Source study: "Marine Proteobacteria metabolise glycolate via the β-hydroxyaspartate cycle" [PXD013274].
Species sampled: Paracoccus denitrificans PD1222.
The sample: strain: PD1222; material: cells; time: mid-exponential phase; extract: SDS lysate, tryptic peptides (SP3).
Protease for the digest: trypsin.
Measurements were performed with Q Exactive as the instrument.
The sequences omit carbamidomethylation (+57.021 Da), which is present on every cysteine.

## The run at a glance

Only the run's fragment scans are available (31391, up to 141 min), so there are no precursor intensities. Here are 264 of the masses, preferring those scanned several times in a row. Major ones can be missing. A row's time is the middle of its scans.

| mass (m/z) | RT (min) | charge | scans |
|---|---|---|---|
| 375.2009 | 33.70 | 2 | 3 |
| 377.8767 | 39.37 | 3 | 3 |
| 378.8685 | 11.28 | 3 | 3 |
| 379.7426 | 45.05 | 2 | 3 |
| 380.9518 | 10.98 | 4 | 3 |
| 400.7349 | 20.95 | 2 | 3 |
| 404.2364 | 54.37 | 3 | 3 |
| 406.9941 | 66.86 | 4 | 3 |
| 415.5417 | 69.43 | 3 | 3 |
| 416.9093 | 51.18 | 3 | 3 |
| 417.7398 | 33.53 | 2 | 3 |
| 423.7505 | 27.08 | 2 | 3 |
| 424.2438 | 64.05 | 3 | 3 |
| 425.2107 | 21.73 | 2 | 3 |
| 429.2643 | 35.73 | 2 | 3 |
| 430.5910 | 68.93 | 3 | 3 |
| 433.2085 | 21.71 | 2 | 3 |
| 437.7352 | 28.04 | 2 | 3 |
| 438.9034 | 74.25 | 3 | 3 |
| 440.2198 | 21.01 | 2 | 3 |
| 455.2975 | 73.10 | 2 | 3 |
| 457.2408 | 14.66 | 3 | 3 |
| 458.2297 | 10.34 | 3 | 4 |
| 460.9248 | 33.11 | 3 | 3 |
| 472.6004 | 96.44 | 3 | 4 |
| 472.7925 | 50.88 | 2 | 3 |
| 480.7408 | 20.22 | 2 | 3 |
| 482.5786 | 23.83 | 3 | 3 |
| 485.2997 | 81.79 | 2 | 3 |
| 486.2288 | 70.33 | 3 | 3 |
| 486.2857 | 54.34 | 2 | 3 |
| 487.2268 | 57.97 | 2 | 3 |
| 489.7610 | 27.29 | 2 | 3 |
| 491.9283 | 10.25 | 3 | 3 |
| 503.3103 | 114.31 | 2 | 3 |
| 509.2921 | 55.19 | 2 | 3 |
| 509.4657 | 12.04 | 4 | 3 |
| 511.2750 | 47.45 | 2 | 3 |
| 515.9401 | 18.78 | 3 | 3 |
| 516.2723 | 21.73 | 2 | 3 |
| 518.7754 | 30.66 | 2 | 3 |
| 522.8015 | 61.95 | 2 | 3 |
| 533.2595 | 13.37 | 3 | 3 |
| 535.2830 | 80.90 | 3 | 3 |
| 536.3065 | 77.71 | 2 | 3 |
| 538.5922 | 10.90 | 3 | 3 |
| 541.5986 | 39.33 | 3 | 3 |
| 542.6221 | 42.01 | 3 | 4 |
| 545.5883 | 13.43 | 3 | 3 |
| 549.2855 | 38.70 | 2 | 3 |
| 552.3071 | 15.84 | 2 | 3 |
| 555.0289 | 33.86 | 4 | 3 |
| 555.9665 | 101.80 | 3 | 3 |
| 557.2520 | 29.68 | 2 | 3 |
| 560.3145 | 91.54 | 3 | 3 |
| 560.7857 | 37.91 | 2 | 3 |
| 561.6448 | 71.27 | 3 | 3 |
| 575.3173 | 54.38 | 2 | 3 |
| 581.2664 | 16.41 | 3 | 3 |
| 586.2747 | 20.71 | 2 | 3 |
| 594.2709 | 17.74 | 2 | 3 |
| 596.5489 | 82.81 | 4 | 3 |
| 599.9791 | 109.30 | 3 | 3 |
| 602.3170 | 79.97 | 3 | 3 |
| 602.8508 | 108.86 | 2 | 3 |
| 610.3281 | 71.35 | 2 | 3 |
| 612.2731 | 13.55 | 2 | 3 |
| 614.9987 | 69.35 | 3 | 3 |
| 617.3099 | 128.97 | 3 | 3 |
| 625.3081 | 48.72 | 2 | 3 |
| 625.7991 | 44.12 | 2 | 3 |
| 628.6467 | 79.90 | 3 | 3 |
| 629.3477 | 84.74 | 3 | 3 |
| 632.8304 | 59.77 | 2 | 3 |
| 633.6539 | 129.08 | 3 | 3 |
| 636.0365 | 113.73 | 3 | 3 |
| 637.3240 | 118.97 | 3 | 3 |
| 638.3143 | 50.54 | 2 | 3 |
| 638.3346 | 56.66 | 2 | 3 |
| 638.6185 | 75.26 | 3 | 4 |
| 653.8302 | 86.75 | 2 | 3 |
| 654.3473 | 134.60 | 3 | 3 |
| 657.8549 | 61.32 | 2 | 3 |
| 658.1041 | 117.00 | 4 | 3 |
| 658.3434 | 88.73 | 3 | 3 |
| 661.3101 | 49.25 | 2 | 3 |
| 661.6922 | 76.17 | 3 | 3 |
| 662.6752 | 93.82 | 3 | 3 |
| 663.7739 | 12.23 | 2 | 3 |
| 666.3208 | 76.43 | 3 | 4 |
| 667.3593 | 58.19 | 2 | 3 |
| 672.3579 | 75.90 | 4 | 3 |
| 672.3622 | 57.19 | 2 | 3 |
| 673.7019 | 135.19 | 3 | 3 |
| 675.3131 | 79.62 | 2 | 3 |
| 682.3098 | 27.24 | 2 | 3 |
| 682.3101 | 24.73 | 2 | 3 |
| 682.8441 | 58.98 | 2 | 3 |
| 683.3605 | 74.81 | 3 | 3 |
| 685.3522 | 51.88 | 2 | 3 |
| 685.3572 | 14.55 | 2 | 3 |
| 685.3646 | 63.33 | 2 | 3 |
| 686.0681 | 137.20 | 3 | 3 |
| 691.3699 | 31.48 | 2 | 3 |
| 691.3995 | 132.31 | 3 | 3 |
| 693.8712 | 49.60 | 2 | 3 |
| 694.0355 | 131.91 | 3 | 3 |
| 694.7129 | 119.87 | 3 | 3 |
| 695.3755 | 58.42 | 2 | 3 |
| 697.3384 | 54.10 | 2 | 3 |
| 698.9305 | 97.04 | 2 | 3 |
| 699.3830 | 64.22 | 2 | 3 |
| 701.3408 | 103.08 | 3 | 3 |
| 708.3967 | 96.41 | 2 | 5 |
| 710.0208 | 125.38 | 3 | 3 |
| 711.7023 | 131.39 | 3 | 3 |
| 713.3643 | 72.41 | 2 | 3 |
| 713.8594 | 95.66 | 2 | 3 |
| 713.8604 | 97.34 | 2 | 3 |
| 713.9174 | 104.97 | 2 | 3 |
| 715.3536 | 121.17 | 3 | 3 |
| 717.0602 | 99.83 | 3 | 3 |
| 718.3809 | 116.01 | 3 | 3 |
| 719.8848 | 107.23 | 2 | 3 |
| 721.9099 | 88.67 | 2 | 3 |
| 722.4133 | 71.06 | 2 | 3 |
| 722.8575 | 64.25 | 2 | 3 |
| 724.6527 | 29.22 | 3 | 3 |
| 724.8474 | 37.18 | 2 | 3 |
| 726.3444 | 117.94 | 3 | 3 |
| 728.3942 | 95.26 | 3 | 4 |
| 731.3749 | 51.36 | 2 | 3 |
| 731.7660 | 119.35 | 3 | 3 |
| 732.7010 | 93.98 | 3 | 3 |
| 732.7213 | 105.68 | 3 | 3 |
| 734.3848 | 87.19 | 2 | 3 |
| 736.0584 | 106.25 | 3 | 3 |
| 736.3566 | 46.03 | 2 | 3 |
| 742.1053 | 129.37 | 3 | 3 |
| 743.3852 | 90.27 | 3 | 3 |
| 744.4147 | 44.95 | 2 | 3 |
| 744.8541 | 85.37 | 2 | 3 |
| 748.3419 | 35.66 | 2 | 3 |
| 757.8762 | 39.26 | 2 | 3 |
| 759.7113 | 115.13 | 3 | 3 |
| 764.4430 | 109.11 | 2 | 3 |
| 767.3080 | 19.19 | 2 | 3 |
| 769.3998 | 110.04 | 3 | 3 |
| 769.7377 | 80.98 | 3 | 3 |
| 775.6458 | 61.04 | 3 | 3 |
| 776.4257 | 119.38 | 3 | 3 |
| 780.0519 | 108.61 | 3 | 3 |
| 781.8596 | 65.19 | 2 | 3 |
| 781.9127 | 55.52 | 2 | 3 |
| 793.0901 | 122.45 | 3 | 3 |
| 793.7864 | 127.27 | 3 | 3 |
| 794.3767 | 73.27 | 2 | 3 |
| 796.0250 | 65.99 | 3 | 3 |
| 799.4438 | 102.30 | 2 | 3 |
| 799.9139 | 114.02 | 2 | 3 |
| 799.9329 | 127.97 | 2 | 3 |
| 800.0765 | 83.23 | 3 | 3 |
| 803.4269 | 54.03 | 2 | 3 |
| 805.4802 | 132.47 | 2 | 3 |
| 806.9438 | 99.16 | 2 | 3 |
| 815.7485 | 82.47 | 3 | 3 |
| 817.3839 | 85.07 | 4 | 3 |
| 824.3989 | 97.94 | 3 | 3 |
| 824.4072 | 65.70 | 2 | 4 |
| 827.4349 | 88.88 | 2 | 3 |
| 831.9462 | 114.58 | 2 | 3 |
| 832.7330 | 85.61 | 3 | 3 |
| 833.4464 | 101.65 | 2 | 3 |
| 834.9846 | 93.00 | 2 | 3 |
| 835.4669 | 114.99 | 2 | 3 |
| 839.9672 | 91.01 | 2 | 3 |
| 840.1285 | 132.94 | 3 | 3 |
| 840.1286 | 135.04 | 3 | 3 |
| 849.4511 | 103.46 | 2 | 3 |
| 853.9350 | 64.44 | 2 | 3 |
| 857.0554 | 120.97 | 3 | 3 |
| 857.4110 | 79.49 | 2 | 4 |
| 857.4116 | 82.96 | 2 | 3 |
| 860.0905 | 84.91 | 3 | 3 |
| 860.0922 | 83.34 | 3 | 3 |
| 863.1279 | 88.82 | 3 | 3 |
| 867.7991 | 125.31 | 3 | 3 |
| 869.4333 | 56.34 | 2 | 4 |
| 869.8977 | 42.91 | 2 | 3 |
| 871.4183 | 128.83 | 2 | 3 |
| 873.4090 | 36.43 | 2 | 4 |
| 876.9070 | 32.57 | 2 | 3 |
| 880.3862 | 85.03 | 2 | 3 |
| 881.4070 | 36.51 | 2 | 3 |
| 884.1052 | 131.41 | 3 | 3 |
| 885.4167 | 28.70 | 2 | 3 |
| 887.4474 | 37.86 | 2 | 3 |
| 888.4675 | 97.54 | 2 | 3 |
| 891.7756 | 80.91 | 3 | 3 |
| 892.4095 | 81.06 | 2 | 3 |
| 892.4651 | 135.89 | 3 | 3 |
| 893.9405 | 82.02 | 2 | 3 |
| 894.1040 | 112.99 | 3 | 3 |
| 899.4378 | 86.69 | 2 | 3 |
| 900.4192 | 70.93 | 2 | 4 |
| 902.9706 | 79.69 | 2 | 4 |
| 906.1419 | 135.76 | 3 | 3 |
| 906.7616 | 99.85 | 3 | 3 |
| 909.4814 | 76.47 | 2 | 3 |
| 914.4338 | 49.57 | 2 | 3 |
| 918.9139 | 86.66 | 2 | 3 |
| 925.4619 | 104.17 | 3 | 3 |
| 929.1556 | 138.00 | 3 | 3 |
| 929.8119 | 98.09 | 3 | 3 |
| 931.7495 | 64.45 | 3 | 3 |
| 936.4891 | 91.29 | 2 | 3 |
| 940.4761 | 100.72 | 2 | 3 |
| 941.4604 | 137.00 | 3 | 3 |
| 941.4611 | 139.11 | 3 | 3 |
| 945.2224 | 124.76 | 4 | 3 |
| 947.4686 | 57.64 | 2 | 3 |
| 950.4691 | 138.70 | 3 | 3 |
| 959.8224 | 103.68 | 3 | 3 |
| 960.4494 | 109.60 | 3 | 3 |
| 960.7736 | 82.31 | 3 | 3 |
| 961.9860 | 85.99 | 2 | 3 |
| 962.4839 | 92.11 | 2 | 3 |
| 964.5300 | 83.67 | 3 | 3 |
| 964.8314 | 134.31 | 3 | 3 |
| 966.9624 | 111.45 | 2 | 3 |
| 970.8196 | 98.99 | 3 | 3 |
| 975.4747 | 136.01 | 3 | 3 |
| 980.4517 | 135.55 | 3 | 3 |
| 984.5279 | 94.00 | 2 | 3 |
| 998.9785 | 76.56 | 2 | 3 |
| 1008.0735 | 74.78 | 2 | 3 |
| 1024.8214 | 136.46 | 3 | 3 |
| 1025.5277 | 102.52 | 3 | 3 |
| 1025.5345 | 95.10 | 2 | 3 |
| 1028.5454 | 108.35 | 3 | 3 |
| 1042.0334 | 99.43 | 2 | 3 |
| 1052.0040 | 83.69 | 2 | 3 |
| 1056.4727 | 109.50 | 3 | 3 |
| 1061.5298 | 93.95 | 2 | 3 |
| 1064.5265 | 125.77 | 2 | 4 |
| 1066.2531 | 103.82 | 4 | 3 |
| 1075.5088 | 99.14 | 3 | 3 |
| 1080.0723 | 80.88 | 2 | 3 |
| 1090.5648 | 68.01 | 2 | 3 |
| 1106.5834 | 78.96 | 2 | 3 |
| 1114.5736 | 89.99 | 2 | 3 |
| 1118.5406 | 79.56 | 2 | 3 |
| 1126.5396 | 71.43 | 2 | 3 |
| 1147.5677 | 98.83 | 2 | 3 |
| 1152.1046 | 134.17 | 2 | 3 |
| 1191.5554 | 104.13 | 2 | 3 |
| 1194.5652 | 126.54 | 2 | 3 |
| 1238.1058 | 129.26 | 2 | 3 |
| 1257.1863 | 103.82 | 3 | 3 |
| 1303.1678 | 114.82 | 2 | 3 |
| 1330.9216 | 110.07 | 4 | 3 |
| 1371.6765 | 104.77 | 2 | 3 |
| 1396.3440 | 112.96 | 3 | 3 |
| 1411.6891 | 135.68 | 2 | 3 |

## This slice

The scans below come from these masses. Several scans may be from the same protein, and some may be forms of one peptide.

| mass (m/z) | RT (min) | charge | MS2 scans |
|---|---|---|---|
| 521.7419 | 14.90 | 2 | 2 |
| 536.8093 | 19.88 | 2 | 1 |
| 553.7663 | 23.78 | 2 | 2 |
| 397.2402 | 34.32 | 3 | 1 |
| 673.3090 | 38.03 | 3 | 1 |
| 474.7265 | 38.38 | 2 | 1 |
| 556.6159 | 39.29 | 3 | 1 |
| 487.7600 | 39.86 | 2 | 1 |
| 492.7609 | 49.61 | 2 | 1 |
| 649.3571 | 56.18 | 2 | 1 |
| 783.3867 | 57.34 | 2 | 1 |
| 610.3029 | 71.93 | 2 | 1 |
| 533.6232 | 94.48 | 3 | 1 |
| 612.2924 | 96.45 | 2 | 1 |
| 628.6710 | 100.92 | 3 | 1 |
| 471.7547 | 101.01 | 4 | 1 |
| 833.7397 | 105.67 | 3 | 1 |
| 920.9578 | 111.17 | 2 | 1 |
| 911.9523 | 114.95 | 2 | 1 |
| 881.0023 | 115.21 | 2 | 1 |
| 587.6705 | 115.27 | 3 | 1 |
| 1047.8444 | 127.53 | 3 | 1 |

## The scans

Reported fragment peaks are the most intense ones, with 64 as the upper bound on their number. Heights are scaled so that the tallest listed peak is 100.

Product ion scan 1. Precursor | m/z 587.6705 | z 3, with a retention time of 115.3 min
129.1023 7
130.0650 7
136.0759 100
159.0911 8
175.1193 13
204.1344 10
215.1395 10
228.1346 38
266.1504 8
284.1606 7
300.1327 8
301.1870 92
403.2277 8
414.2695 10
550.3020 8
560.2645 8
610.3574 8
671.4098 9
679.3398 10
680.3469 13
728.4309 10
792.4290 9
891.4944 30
Ranking: {"LNVPSVFIYGGSILPGK": "99%"}
Peak assignments: 136.0759: Y immonium, 301.1870: y3, 228.1346: b2, 891.4944: y9, 204.1344: y2, 414.2695: y4, 728.4309: y8, 671.4098: y7, 610.3574: b6, 129.1023: y1-H2O, 284.1606: y3-NH3
Probably co-isolated: YGDM[+15.9949]APMAIIEFVER, charge 3, m/z 586.61; its peaks: 175.1193: y1, 403.2277: y3, 550.3020: y4, 679.3398: y5, 792.4290: y6

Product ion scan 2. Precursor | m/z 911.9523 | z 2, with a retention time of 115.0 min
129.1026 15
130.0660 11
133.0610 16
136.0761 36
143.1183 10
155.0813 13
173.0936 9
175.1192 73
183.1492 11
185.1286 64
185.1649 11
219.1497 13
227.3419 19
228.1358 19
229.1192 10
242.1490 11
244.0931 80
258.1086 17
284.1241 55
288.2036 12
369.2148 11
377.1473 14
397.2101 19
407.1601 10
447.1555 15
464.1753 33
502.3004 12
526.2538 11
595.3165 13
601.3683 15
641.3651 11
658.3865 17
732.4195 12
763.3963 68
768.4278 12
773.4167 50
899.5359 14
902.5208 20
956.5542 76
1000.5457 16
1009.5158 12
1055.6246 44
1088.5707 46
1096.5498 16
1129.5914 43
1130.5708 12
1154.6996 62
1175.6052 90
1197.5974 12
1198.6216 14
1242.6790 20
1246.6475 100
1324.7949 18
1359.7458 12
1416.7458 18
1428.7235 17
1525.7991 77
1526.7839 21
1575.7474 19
Ranking: {"DQYGLASGEAVMALIER": "99%"}
Peak assignments: 1246.6475: y12, 1175.6052: y11, 244.0931: b2, 175.1192: y1, 1088.5707: y10, 136.0761: Y immonium, 464.1753: b4, 902.5208: y8, 1416.7458: y14, 258.1086: internal GEA, 601.3683: y5, 447.1555: b4-NH3, 732.4195: y6, 1359.7458: y13, 242.1490: internal GLA, 407.1601: b3
Probably co-isolated: LALPGEIENLDQEILR, charge 2, m/z 912.00; its peaks: 185.1286: b2, 288.2036: y2, 658.3865: y5, 773.4167: y6, 1000.5457: y8, 1129.5914: y9, 1242.6790: y10

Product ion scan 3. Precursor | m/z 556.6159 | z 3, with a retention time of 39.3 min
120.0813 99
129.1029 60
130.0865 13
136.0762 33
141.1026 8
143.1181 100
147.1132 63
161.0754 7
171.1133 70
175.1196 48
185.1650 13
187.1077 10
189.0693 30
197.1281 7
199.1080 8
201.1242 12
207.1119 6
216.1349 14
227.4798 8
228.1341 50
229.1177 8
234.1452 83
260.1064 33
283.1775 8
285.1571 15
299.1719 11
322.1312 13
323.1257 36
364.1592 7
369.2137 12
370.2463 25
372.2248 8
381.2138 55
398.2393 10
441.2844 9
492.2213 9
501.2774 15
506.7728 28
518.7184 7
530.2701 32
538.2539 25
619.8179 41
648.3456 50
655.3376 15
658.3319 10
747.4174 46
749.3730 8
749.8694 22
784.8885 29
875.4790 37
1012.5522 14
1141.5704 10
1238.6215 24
Ranking: {"VAGMAPEHQVFTGPAR": "99%"}
Peak assignments: 143.1181: a2, 120.0813: F immonium, 171.1133: b2, 648.3456: y6, 228.1341: b3, 175.1196: y1, 747.4174: y7, 619.8179: y11^2, 875.4790: y8, 260.1064: internal AGM, 189.0693: internal GM, 784.8885: y15^2, 506.7728: y9^2, 1238.6215: y11, 655.3376: y12^2, 501.2774: y5, 1012.5522: y9, 1141.5704: y10, 492.2213: internal PEHQ, 749.3730: y14^2, 161.0754: internal GM-CO

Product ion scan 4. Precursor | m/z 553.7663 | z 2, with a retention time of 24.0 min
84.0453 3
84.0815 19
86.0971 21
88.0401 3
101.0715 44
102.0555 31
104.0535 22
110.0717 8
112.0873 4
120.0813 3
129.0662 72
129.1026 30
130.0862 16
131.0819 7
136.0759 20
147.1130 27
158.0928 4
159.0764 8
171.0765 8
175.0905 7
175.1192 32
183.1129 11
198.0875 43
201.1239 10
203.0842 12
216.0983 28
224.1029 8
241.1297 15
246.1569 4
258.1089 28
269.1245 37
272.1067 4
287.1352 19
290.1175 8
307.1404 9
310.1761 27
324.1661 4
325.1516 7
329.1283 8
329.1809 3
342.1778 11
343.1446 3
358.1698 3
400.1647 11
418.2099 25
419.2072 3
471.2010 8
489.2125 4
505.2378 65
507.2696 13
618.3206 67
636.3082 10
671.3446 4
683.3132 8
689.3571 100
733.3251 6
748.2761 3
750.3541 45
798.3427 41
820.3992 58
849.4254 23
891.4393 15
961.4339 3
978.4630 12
Ranking: {"GASAMALSGGER": "99%"}
Peak assignments: 689.3571: y7, 129.0662: b2, 618.3206: y6, 505.2378: y5, 820.3992: y8, 101.0715: a2, 198.0875: b3-H2O, 269.1245: b4-H2O, 175.1192: y1, 102.0555: E immonium, 216.0983: b3, 418.2099: y4, 104.0535: M immonium, 86.0971: L/I immonium, 287.1352: b4, 891.4393: y9, 978.4630: y10, 203.0842: internal AM, 400.1647: b5-H2O, 183.1129: internal LS-H2O, 201.1239: internal LS, 159.0764: internal AS, 290.1175: internal SAM, 471.2010: b6-H2O, 131.0819: internal AS-CO, 175.0905: internal AM-CO, 272.1067: internal SAM-H2O, 112.0873: R-NH3 immonium, 158.0928: y1-NH3, 671.3446: y7-H2O, 489.2125: b6, 84.0453: E-H2O immonium, 961.4339: y10-NH3, 329.1809: internal ALSG

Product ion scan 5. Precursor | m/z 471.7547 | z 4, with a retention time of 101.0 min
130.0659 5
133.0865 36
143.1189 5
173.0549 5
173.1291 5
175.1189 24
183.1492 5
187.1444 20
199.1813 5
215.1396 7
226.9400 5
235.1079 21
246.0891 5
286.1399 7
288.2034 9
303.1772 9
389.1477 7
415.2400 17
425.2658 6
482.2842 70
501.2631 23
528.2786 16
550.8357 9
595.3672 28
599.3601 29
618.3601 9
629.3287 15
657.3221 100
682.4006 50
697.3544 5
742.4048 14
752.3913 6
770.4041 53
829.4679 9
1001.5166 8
Ranking: {"ERLEELLGDFSIGHLR": "99%"}
Peak assignments: 657.3221: b5, 482.2842: y4, 770.4041: b6, 682.4006: y6, 595.3672: y5, 175.1189: y1, 501.2631: y9^2, 235.1079: internal FS, 415.2400: y7^2, 528.2786: b4, 629.3287: a5, 829.4679: y7, 288.2034: y2, 1001.5166: y9, 286.1399: internal LGD, 752.3913: b6-H2O, 425.2658: y3, 173.0549: internal GD

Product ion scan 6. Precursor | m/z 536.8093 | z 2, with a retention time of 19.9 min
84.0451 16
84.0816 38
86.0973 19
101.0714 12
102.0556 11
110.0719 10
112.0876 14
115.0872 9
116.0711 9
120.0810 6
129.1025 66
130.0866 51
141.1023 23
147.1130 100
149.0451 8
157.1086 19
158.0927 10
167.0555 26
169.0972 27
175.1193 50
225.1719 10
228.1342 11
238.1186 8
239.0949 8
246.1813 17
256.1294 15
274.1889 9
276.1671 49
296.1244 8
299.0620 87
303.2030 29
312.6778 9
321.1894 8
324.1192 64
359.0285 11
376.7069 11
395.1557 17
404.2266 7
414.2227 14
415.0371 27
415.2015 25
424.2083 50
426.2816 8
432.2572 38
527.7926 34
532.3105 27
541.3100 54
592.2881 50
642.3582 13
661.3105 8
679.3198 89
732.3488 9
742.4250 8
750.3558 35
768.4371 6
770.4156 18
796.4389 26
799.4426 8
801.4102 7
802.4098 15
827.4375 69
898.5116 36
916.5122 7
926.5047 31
Ranking: {"QAQSVKQGVK": "99%"}
Peak assignments: 147.1130: y1, 827.4375: b8, 129.1025: y1-H2O, 130.0866: y1-NH3, 84.0816: K-NH3 immonium, 898.5116: a9, 926.5047: b9, 303.2030: y3, 770.4156: b7, 246.1813: y2, 84.0451: Q-NH3 immonium, 414.2227: b8^2, 642.3582: b6, 101.0714: a1, 376.7069: b7-H2O^2, 312.6778: b6-H2O^2, 799.4426: a8, 742.4250: a7

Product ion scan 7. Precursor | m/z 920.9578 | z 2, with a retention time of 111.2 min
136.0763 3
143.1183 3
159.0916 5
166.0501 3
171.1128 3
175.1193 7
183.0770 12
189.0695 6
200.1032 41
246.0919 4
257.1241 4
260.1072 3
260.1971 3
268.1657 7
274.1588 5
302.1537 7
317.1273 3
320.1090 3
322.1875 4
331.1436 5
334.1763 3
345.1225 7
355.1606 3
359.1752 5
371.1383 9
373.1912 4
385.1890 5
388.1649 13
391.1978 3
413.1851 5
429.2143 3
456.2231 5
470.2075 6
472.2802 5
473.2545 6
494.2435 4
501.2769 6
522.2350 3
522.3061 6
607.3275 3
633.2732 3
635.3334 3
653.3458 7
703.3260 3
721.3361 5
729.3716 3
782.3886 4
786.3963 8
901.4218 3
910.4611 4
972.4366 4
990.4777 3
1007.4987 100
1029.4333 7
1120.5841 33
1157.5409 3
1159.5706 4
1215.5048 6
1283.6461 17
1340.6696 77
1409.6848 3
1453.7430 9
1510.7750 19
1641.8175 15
Ranking: {"AQMGIGYLPQEMSIFR": "99%"}
Peak assignments: 1007.4987: y8, 1340.6696: y11, 200.1032: b2, 1120.5841: y9, 1510.7750: y13, 1283.6461: y10, 1641.8175: y14, 388.1649: b4, 183.0770: b2-NH3, 371.1383: b4-NH3, 1453.7430: y12, 302.1537: internal MGI, 653.3458: y5, 175.1193: y1, 189.0695: internal MG, 522.3061: y4, 331.1436: b3, 721.3361: b7, 782.3886: y6, 322.1875: y2, 391.1978: internal GIGY, 355.1606: internal PQE, 136.0763: Y immonium, 260.1072: internal QM, 334.1763: internal IGY, 703.3260: b7-H2O, 317.1273: internal QMG, 143.1183: internal GI-CO, 990.4777: y8-NH3, 171.1128: internal GI, 635.3334: y5-H2O
Probably co-isolated: NMITGAAQM[+15.9949]DGAILVVNAADGPMPQTR, charge 3, m/z 920.12; its peaks: 246.0919: b2, 359.1752: b3, 501.2769: y4, 729.3716: y6, 786.3963: y7, 901.4218: y8, 1157.5409: y11

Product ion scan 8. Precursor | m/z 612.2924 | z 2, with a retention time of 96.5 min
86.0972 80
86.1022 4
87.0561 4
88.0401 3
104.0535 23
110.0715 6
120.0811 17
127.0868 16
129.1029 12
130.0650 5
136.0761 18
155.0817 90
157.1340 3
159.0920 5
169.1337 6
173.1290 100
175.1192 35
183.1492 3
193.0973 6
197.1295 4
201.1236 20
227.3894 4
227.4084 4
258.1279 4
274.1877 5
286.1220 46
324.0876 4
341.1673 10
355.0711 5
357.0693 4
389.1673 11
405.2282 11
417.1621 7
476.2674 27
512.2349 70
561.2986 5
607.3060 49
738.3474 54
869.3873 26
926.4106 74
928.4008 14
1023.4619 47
Ranking: {"SLPGMMMAMVR": "99%"}
Peak assignments: 173.1290: a2, 155.0817: internal PG, 86.0972: L/I immonium, 926.4106: y8, 512.2349: y9^2, 738.3474: y6, 607.3060: y5, 1023.4619: y9, 286.1220: internal PGM, 175.1192: y1, 476.2674: y4, 869.3873: y7, 104.0535: M immonium, 201.1236: b2, 127.0868: internal PG-CO, 405.2282: y3, 417.1621: internal PGMM, 274.1877: y2

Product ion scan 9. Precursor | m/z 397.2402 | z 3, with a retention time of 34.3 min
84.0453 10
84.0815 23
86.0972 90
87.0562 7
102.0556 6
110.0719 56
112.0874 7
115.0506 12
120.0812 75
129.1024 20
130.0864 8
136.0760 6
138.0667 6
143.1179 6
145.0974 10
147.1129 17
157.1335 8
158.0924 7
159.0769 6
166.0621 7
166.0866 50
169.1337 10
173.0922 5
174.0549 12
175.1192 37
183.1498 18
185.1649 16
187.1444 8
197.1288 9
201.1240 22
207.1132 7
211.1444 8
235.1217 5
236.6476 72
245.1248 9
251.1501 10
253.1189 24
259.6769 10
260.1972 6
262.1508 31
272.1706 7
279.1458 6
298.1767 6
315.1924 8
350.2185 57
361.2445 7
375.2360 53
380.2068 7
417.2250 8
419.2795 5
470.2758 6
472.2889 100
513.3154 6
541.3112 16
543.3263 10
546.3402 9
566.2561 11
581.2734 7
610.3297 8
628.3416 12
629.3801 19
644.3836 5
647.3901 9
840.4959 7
Ranking: {"VIHPVTAPLSR": "99%"}
Peak assignments: 472.2889: y4, 86.0972: L/I immonium, 236.6476: y4^2, 350.2185: b3, 110.0719: H immonium, 375.2360: y3, 175.1192: y1, 262.1508: y2, 201.1240: internal VT, 629.3801: b6-H2O, 183.1498: internal PL-CO, 185.1649: a2, 543.3263: y5, 251.1501: internal IH, 145.0974: internal TA-CO, 169.1337: internal PV-CO, 197.1288: internal PV, 245.1248: y2-NH3, 546.3402: b5, 647.3901: b6, 315.1924: b6-H2O^2, 211.1444: internal PL, 840.4959: y8, 272.1706: y5^2, 112.0874: R-NH3 immonium, 158.0924: y1-NH3, 298.1767: internal PVT, 235.1217: internal HP, 173.0922: internal TA

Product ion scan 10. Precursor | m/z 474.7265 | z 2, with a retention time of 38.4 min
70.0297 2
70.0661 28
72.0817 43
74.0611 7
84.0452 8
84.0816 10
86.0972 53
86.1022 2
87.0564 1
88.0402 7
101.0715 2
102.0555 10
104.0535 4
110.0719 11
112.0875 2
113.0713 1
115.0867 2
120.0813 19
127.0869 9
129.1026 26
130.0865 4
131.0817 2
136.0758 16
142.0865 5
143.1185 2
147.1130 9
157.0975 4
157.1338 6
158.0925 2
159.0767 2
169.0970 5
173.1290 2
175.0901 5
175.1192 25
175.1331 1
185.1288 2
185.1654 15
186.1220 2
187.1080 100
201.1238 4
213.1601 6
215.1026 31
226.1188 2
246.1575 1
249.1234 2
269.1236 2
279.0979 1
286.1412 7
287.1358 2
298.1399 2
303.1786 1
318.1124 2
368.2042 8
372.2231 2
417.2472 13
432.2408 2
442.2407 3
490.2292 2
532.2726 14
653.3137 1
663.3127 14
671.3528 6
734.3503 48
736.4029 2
Ranking: {"DVAMDLER": "99%"}
Peak assignments: 187.1080: a2, 86.0972: L/I immonium, 734.3503: y6, 72.0817: V immonium, 215.1026: b2, 175.1192: y1, 663.3127: y5, 532.2726: y4, 417.2472: y3, 102.0555: E immonium, 84.0452: E-H2O immonium, 286.1412: b3, 88.0402: a1, 104.0535: M immonium, 287.1358: y2-NH3, 318.1124: internal AMD, 112.0875: R-NH3 immonium, 158.0925: y1-NH3

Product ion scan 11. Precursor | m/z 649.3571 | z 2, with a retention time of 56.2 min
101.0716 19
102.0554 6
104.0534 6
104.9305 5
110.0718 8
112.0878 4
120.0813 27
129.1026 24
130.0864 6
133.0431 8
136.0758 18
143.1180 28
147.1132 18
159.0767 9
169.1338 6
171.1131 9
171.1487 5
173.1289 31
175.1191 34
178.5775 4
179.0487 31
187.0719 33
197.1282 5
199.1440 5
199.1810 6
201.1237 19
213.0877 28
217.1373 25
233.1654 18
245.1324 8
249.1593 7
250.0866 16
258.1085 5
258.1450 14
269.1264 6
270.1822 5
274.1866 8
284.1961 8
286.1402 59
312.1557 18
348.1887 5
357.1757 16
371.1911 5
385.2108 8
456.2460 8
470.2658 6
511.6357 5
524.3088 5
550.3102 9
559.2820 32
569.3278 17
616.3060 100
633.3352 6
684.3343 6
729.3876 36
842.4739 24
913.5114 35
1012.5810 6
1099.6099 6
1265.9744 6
Ranking: {"GEVVALLGPNGSGK": "99%"}
Peak assignments: 616.3060: y7, 286.1402: b3, 729.3876: y8, 913.5114: y10, 187.0719: b2, 559.2820: y6, 143.1180: internal VA-CO, 842.4739: y9, 129.1026: y1-H2O, 147.1132: y1, 569.3278: b6, 258.1450: a3, 171.1131: internal VA, 159.0767: a2, 456.2460: b5, 284.1961: internal VAL, 385.2108: b4, 1012.5810: y11, 130.0864: y1-NH3, 102.0554: E immonium, 269.1264: internal GPN, 348.1887: y4, 270.1822: internal VVA, 199.1440: internal VV, 171.1487: internal VV-CO

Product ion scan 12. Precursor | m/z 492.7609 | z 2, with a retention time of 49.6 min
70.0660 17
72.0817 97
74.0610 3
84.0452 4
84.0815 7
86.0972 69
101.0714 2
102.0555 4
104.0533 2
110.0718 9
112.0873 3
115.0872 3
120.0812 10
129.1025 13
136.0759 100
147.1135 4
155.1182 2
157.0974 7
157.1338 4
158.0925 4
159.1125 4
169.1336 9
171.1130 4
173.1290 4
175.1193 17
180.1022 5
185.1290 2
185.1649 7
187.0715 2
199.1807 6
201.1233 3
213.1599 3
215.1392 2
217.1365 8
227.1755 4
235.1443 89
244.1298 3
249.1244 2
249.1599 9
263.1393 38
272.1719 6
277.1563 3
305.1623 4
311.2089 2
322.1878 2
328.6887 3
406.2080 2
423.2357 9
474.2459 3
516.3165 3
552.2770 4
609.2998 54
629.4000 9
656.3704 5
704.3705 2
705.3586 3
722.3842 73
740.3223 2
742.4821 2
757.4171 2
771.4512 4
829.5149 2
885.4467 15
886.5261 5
Ranking: {"VYLGETFR": "99%"}
Peak assignments: 136.0759: Y immonium, 72.0817: V immonium, 235.1443: a2, 722.3842: y6, 86.0972: L/I immonium, 609.2998: y5, 263.1393: b2, 175.1193: y1, 885.4467: y7, 120.0812: F immonium, 249.1599: internal YL-CO, 423.2357: y3, 84.0452: E-H2O immonium, 171.1130: internal LG, 102.0555: E immonium, 158.0925: y1-NH3, 305.1623: y2-NH3, 552.2770: y4, 705.3586: y6-NH3, 112.0873: R-NH3 immonium, 277.1563: internal YL, 74.0610: T immonium, 406.2080: y3-NH3, 249.1244: internal TF, 704.3705: y6-H2O, 322.1878: y2, 187.0715: internal GE
Probably co-isolated: VGSIINGVVK, charge 2, m/z 493.31; its peaks: 147.1135: y1, 157.0974: b2, 244.1298: b3, 516.3165: y5, 629.4000: y6, 742.4821: y7, 829.5149: y8

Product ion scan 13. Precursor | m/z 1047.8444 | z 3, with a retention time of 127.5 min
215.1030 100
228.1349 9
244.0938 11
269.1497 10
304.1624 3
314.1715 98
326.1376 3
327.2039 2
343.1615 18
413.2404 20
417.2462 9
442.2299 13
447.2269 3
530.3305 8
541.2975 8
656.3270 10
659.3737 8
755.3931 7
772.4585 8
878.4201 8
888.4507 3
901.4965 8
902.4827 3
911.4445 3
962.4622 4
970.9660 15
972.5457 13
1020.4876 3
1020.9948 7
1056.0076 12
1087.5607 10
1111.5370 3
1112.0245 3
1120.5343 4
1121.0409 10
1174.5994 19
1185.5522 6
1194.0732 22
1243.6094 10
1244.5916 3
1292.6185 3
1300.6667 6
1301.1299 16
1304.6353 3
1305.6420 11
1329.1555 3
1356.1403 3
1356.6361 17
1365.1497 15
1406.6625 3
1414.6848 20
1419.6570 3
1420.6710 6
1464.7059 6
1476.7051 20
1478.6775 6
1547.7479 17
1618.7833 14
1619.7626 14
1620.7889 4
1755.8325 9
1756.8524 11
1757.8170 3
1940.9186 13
Ranking: {"DVVVQDVFEAVGQHAAGNMSDAELEILER": "99%"}
Peak assignments: 215.1030: b2, 314.1715: b3, 1194.0732: y22^2, 1476.7051: y13, 413.2404: b4, 1414.6848: y26^2, 1174.5994: y10, 343.1615: internal VQD, 1547.7479: y14, 1356.6361: y25-NH3^2, 1301.1299: y24^2, 970.9660: y18^2, 1365.1497: y25^2, 1618.7833: y15, 972.5457: y8, 442.2299: internal VVQD, 1940.9186: y18, 1056.0076: y20^2, 244.0938: internal QD, 1305.6420: y11, 656.3270: b6, 1243.6094: y23^2, 1087.5607: y9, 228.1349: internal VQ, 417.2462: y3, 1755.8325: y16, 772.4585: y6, 659.3737: y5, 541.2975: b5, 530.3305: y4, 878.4201: y16^2, 901.4965: y7, 755.3931: b7, 1020.9948: y19^2 iso1, 1185.5522: b23^2, 962.4622: y18-NH3^2, 1120.5343: y21^2, 1356.1403: y25-H2O^2, 1020.4876: y19^2, 1112.0245: b22-H2O^2, 1292.6185: y24-NH3^2, 447.2269: internal VFEA, 1111.5370: y21-H2O^2, 304.1624: y2, 327.2039: internal VVQ

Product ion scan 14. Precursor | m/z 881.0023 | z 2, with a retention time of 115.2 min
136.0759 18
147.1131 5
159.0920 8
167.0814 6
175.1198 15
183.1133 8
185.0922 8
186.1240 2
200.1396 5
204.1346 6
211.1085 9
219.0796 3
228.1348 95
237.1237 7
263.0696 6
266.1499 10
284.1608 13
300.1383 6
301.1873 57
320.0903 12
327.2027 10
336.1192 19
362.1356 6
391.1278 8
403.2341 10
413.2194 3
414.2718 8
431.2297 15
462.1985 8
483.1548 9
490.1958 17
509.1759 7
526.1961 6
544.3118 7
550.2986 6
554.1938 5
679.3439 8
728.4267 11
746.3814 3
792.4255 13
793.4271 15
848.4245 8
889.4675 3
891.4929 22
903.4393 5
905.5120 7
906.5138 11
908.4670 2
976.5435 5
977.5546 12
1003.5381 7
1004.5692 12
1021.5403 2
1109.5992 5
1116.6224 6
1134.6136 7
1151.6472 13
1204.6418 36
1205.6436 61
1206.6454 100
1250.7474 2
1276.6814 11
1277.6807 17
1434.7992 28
Same neutral mass as scan 1, at another charge and at about the same time. The peaks in common include that scan's b2, y2, y3, y4, y8 and y9.
Ranking: {"LNVPSVFIYGGSILPGK": "99%"}
Peak assignments: 228.1348: b2, 301.1873: y3, 1434.7992: y14, 891.4929: y9, 136.0759: Y immonium, 431.2297: internal PSVF, 284.1608: y3-NH3, 1151.6472: y11, 1004.5692: y10, 728.4267: y8, 327.2027: b3, 211.1085: b2-NH3, 414.2718: y4, 544.3118: internal PSVFI, 1134.6136: y11-NH3, 204.1346: y2, 200.1396: a2, 147.1131: y1, 186.1240: y2-H2O
Probably co-isolated: YGDM[+15.9949]APMAIIEFVER, charge 2, m/z 879.42; its peaks: 175.1198: y1, 336.1192: b3, 483.1548: b4, 550.2986: y4, 554.1938: b5, 679.3439: y5, 792.4255: y6, 905.5120: y7, 976.5435: y8, 1204.6418: y10

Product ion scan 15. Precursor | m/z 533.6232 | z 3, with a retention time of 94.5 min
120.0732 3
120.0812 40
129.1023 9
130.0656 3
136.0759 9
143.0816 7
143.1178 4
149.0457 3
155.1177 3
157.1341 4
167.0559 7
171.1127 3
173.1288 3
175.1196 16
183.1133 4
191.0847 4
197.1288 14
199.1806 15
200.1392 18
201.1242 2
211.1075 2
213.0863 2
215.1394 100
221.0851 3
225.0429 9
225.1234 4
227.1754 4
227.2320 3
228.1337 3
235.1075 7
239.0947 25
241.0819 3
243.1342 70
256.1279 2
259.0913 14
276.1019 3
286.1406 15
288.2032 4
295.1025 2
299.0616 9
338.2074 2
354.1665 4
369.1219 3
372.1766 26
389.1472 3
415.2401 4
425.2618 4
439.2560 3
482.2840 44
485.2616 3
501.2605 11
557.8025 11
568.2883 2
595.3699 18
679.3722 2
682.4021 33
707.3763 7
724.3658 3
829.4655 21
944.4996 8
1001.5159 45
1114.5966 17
Relative to scan 5, the neutral mass is about 285.14 Da lighter. Shared peaks include scan 5's y3, y4, y5, y6, y7, y7^2, y9 and y9^2. Moved by the same mass: scan 5's b4 to 243.1342 (b2 here), b5 to 372.1766 (b3 here), b6 to 485.2616 (b4 here).
Ranking: {"LEELLGDFSIGHLR": "99%"}
Peak assignments: 215.1394: a2, 243.1342: b2, 1001.5159: y9, 482.2840: y4, 120.0812: F immonium, 682.4021: y6, 372.1766: b3, 829.4655: y7, 595.3699: y5, 1114.5966: y10, 175.1196: y1, 199.1806: internal LL-CO, 286.1406: internal LGD, 259.0913: internal EE, 501.2605: y9^2, 557.8025: y10^2, 944.4996: y8, 235.1075: internal FS, 227.1754: internal LL, 425.2618: y3, 354.1665: b3-H2O, 288.2032: y2, 415.2401: y7^2, 143.1178: internal LG-CO, 183.1133: internal SI-H2O, 225.1234: b2-H2O, 241.0819: internal EE-H2O, 173.1288: internal SI-CO, 171.1127: internal LG, 485.2616: b4, 201.1242: internal SI

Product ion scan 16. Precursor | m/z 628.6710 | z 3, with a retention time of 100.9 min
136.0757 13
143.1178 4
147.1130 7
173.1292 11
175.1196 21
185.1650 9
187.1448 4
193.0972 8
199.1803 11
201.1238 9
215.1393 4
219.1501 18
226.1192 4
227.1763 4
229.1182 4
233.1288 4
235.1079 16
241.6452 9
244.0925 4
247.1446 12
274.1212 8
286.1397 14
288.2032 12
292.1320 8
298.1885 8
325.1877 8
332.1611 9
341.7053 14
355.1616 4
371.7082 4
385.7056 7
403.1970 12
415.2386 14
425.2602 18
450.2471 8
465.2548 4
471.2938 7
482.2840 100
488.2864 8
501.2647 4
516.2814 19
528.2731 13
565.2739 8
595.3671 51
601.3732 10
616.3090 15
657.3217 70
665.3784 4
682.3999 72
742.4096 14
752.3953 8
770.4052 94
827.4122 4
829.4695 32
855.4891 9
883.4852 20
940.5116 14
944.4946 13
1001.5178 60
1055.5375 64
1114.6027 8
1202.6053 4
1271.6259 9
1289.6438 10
The same neutral mass as scan 5, at another charge and at about the same time. Shared peaks include scan 5's y3, y4, y5, y6, y7, y7^2, y9 and y9^2.
Ranking: {"ERLEELLGDFSIGHLR": "99%"}
Peak assignments: 482.2840: y4, 770.4052: b6, 682.3999: y6, 657.3217: b5, 1055.5375: b9, 1001.5178: y9, 595.3671: y5, 829.4695: y7, 175.1196: y1, 883.4852: b7, 425.2602: y3, 235.1079: internal FS, 940.5116: b8, 415.2386: y7^2, 286.1397: internal LGD, 742.4096: a6, 341.7053: y6^2, 944.4946: y8, 528.2731: b4, 288.2032: y2, 173.1292: internal SI-CO, 199.1803: internal LL-CO, 1289.6438: b11, 201.1238: internal SI, 241.6452: y4^2, 1271.6259: b11-H2O, 855.4891: a7, 298.1885: y5^2, 1114.6027: y10, 752.3953: b6-H2O, 385.7056: b6^2, 227.1763: internal LL, 465.2548: y4-NH3, 665.3784: y6-NH3, 501.2647: y9^2, 1202.6053: b10

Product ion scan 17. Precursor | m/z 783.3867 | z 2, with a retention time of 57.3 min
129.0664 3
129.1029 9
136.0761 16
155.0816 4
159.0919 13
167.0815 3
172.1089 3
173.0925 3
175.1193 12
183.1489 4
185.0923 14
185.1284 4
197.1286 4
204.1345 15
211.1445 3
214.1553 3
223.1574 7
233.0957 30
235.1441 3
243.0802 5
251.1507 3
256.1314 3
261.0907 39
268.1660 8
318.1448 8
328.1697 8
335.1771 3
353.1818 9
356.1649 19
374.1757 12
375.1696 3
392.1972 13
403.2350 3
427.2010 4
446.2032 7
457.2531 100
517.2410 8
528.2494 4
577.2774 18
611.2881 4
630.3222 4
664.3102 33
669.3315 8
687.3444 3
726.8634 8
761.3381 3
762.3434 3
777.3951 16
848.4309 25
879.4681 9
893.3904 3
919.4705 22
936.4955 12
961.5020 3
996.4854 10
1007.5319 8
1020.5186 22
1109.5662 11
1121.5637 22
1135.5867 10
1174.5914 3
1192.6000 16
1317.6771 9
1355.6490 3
Ranking: {"EMLATTAALSGQGMGK": "99%"}
Peak assignments: 261.0907: b2, 664.3102: y7, 233.0957: a2, 848.4309: y9, 1121.5637: y12, 1020.5186: y11, 919.4705: y10, 356.1649: b3-H2O, 577.2774: y6, 777.3951: y8, 1192.6000: y13, 204.1345: y2, 392.1972: y4, 374.1757: b3, 129.1029: y1-H2O, 243.0802: b2-H2O, 427.2010: b4-H2O, 528.2494: b5-H2O, 185.1284: internal LA, 155.0816: internal AT-H2O, 173.0925: internal AT, 375.1696: y4-NH3, 335.1771: y3
Probably co-isolated: IPGYGAAGPLPDPGQR, charge 2, m/z 783.41; its peaks: 175.1193: y1, 211.1445: b2, 268.1660: b3, 457.2531: y4, 630.3222: b7, 669.3315: y6, 687.3444: b8, 879.4681: y8, 936.4955: y9, 1007.5319: y10, 1109.5662: b12, 1135.5867: y12

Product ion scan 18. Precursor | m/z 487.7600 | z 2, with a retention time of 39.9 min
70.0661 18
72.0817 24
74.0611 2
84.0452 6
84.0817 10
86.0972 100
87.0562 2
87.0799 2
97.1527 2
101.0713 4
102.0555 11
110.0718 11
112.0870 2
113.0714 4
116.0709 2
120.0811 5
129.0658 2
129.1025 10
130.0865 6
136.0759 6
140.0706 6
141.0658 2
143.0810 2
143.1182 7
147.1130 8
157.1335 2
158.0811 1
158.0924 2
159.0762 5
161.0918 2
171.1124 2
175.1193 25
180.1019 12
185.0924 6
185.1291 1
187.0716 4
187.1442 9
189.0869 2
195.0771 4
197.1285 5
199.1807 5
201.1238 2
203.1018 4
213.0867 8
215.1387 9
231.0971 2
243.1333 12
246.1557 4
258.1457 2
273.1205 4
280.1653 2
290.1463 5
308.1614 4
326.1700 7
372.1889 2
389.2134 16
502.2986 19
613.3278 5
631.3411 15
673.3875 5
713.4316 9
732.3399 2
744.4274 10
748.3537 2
Ranking: {"ETLEIVDR": "99%"}
Peak assignments: 86.0972: L/I immonium, 175.1193: y1, 72.0817: V immonium, 502.2986: y4, 389.2134: y3, 631.3411: y5, 243.1333: internal LE, 102.0555: a1, 744.4274: y6, 215.1387: internal TL, 187.1442: internal TL-CO, 213.0867: b2-H2O, 326.1700: b3-H2O, 84.0452: E-H2O immonium, 197.1285: internal TL-H2O, 290.1463: y2, 613.3278: y5-H2O, 203.1018: a2, 273.1205: y2-NH3, 231.0971: b2, 158.0924: y1-NH3, 112.0870: R-NH3 immonium, 74.0611: T immonium, 372.1889: y3-NH3

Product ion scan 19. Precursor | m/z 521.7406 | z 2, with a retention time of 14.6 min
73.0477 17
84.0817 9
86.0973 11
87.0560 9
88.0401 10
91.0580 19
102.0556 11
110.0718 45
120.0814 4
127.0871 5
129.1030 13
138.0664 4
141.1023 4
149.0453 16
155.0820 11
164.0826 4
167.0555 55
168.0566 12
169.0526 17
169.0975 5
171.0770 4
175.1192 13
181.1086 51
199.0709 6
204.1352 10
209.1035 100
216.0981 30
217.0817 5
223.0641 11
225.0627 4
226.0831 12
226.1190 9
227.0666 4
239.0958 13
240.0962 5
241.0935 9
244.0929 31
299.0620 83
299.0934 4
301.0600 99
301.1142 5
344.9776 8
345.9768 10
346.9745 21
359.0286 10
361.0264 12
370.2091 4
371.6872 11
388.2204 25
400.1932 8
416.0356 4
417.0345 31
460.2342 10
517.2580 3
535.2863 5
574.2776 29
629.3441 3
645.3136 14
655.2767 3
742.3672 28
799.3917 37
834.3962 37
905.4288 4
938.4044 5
Ranking: {"NEGPAGGPGMR": "99%"}
Peak assignments: 799.3917: y9, 244.0929: b2, 216.0981: a2, 574.2776: y6, 742.3672: y8, 645.3136: y7, 175.1192: y1, 226.0831: b2-H2O, 371.6872: y8^2, 102.0556: E immonium, 460.2342: y4, 226.1190: internal GPA, 87.0560: a1, 301.1142: b3, 227.0666: b2-NH3, 517.2580: y5

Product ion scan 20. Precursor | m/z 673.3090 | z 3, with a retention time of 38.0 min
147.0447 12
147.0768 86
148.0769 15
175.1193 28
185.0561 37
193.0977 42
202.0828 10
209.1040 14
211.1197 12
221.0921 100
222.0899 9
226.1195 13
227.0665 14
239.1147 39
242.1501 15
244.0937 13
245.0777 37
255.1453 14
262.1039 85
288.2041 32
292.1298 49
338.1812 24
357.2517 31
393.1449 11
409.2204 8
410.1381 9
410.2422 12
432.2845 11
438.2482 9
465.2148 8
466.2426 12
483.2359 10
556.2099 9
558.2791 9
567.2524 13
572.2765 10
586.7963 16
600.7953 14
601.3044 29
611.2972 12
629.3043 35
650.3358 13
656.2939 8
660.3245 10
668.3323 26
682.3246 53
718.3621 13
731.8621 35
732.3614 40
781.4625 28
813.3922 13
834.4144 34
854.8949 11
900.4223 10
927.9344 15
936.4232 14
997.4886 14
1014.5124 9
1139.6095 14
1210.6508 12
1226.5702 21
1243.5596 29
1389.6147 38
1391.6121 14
Ranking: {"YGAVTHPGAAAETHVYMDQ": "99%"}
Peak assignments: 221.0921: b2, 147.0768: y1, 262.1039: y2, 682.3246: b14^2, 292.1298: b3, 193.0977: a2, 732.3614: b15^2 iso1, 239.1147: internal TH, 1389.6147: y13, 245.0777: y2-NH3, 629.3043: b6, 731.8621: b15^2, 338.1812: internal VTH, 1226.5702: b13, 927.9344: y18^2, 936.4232: b18^2, 226.1195: internal PGA, 244.0937: y2-H2O, 813.3922: b16^2, 611.2972: b6-H2O, 211.1197: internal TH-CO, 854.8949: y16-H2O^2, 393.1449: y3, 556.2099: y4, 410.1381: internal YMD, 409.2204: internal AVTH

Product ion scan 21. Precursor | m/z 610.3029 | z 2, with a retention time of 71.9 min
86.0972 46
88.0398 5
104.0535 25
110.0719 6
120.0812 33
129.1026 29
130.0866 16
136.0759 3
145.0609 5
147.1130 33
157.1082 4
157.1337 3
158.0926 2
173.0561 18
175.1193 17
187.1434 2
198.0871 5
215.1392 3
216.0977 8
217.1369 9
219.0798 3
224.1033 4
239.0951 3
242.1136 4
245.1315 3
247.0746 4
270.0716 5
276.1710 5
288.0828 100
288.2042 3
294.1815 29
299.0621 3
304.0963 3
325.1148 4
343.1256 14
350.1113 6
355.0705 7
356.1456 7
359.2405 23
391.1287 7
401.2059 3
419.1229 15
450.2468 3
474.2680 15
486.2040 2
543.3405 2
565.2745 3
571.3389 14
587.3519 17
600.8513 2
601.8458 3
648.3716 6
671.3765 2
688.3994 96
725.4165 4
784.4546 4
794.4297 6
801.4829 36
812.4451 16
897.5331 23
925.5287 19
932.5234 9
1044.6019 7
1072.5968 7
Ranking: {"DGDMITIDAIR": "99%"}
Peak assignments: 288.0828: b3, 688.3994: y6, 86.0972: L/I immonium, 801.4829: y7, 294.1815: y5^2, 104.0535: M immonium, 359.2405: y3, 173.0561: b2, 175.1193: y1, 587.3519: y5, 419.1229: b4, 474.2680: y4, 932.5234: y8, 217.1369: internal MI-CO, 391.1287: a4, 88.0398: a1, 270.0716: b3-H2O, 145.0609: a2, 784.4546: y7-NH3, 247.0746: internal DM, 157.1082: y1-H2O, 401.2059: internal TIDA, 219.0798: internal DM-CO, 304.0963: internal GDM, 245.1315: internal MI, 288.2042: y2, 215.1392: internal IT, 187.1434: internal IT-CO, 671.3765: y6-NH3, 158.0926: y1-NH3

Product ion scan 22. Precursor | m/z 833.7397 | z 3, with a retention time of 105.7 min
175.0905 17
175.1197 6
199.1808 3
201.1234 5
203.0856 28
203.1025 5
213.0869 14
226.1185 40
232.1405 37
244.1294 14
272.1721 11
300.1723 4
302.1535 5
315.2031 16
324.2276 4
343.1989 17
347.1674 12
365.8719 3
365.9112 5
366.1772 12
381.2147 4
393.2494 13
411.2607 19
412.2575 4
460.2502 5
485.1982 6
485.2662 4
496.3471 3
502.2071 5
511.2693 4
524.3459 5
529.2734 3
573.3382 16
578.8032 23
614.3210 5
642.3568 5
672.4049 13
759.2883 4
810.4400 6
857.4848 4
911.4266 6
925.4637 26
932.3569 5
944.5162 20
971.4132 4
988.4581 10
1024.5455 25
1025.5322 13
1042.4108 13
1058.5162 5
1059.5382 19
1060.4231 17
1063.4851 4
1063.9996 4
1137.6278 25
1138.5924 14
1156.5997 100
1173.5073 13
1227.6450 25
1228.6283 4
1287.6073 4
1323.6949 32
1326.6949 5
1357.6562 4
Ranking: {"TTCFYCVAGLVAPDSGQVLIDGR": "99%"}
Peak assignments: 1156.5997: y11, 232.1405: y2, 1227.6450: y12, 578.8032: y11^2, 944.5162: y9, 1059.5382: y10, 1060.4231: b9, 573.3382: y5, 213.0869: internal PD, 1138.5924: y11-H2O, 1173.5073: b10, 1042.4108: b9-H2O, 672.4049: y6, 347.1674: y3, 485.1982: internal PDSGQ, 175.1197: y1, 460.2502: y4, 614.3210: y12^2, 1326.6949: y13, 203.1025: b2, 932.3569: b7, 857.4848: y8

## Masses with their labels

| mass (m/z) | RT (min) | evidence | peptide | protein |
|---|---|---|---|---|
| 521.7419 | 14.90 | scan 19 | NEGPAGGPGMR | ilvD |
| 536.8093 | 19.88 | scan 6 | QAQSVKQGVK | ilvD |
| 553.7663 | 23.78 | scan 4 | GASAMALSGGER | Lipopolysaccharide export system ATP-binding protein LptB (A1B598) |
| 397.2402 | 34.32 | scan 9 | VIHPVTAPLSR | ilvD |
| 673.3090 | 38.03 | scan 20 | YGAVTHPGAAAETHVYMDQ | ilvD |
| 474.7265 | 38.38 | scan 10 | DVAMDLER | Lipopolysaccharide export system ATP-binding protein LptB (A1B598) |
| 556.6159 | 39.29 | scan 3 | VAGMAPEHQVFTGPAR | ilvD |
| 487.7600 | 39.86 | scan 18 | ETLEIVDR | Lipopolysaccharide export system ATP-binding protein LptB (A1B598) |
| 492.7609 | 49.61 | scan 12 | VYLGETFR | Lipopolysaccharide export system ATP-binding protein LptB (A1B598) |
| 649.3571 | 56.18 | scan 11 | GEVVALLGPNGSGK | Lipopolysaccharide export system ATP-binding protein LptB (A1B598) |
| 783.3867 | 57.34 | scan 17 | EMLATTAALSGQGMGK | ilvD |
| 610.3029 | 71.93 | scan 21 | DGDMITIDAIR | ilvD |
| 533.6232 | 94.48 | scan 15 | LEELLGDFSIGHLR | Lipopolysaccharide export system ATP-binding protein LptB (A1B598) |
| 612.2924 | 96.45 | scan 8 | SLPGMMMAMVR | ilvD |
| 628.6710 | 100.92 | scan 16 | ERLEELLGDFSIGHLR | Lipopolysaccharide export system ATP-binding protein LptB (A1B598) |
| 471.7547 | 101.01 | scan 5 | ERLEELLGDFSIGHLR | Lipopolysaccharide export system ATP-binding protein LptB (A1B598) |
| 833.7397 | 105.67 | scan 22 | TTCFYCVAGLVAPDSGQVLIDGR | Lipopolysaccharide export system ATP-binding protein LptB (A1B598) |
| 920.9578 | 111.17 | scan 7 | AQMGIGYLPQEMSIFR | Lipopolysaccharide export system ATP-binding protein LptB (A1B598) |
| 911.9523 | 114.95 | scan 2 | DQYGLASGEAVMALIER | ilvD |
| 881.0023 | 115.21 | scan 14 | LNVPSVFIYGGSILPGK | ilvD |
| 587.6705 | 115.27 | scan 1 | LNVPSVFIYGGSILPGK | ilvD |
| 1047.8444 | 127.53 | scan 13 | DVVVQDVFEAVGQHAAGNMSDAELEILER | ilvD |

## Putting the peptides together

- Scans 1, 2, 3, 6, 8, 9, 13, 14, 17, 19, 20 and 21: 11 peptides of Dihydroxy-acid dehydratase (ilvD, A1B3I2). These scans cover residues 63-72, 132-159, 164-192, 235-251, 370-380, 400-415, 442-468, 505-515 and 559-577 of its 577 residues.
- Scans 4, 5, 7, 10, 11, 12, 15, 16, 18 and 22: 9 peptides of Lipopolysaccharide export system ATP-binding protein LptB (Pden_2605, A1B598). These scans cover residues 24-68, 79-94, 118-145, 201-208 and 235-242 of its 244 residues.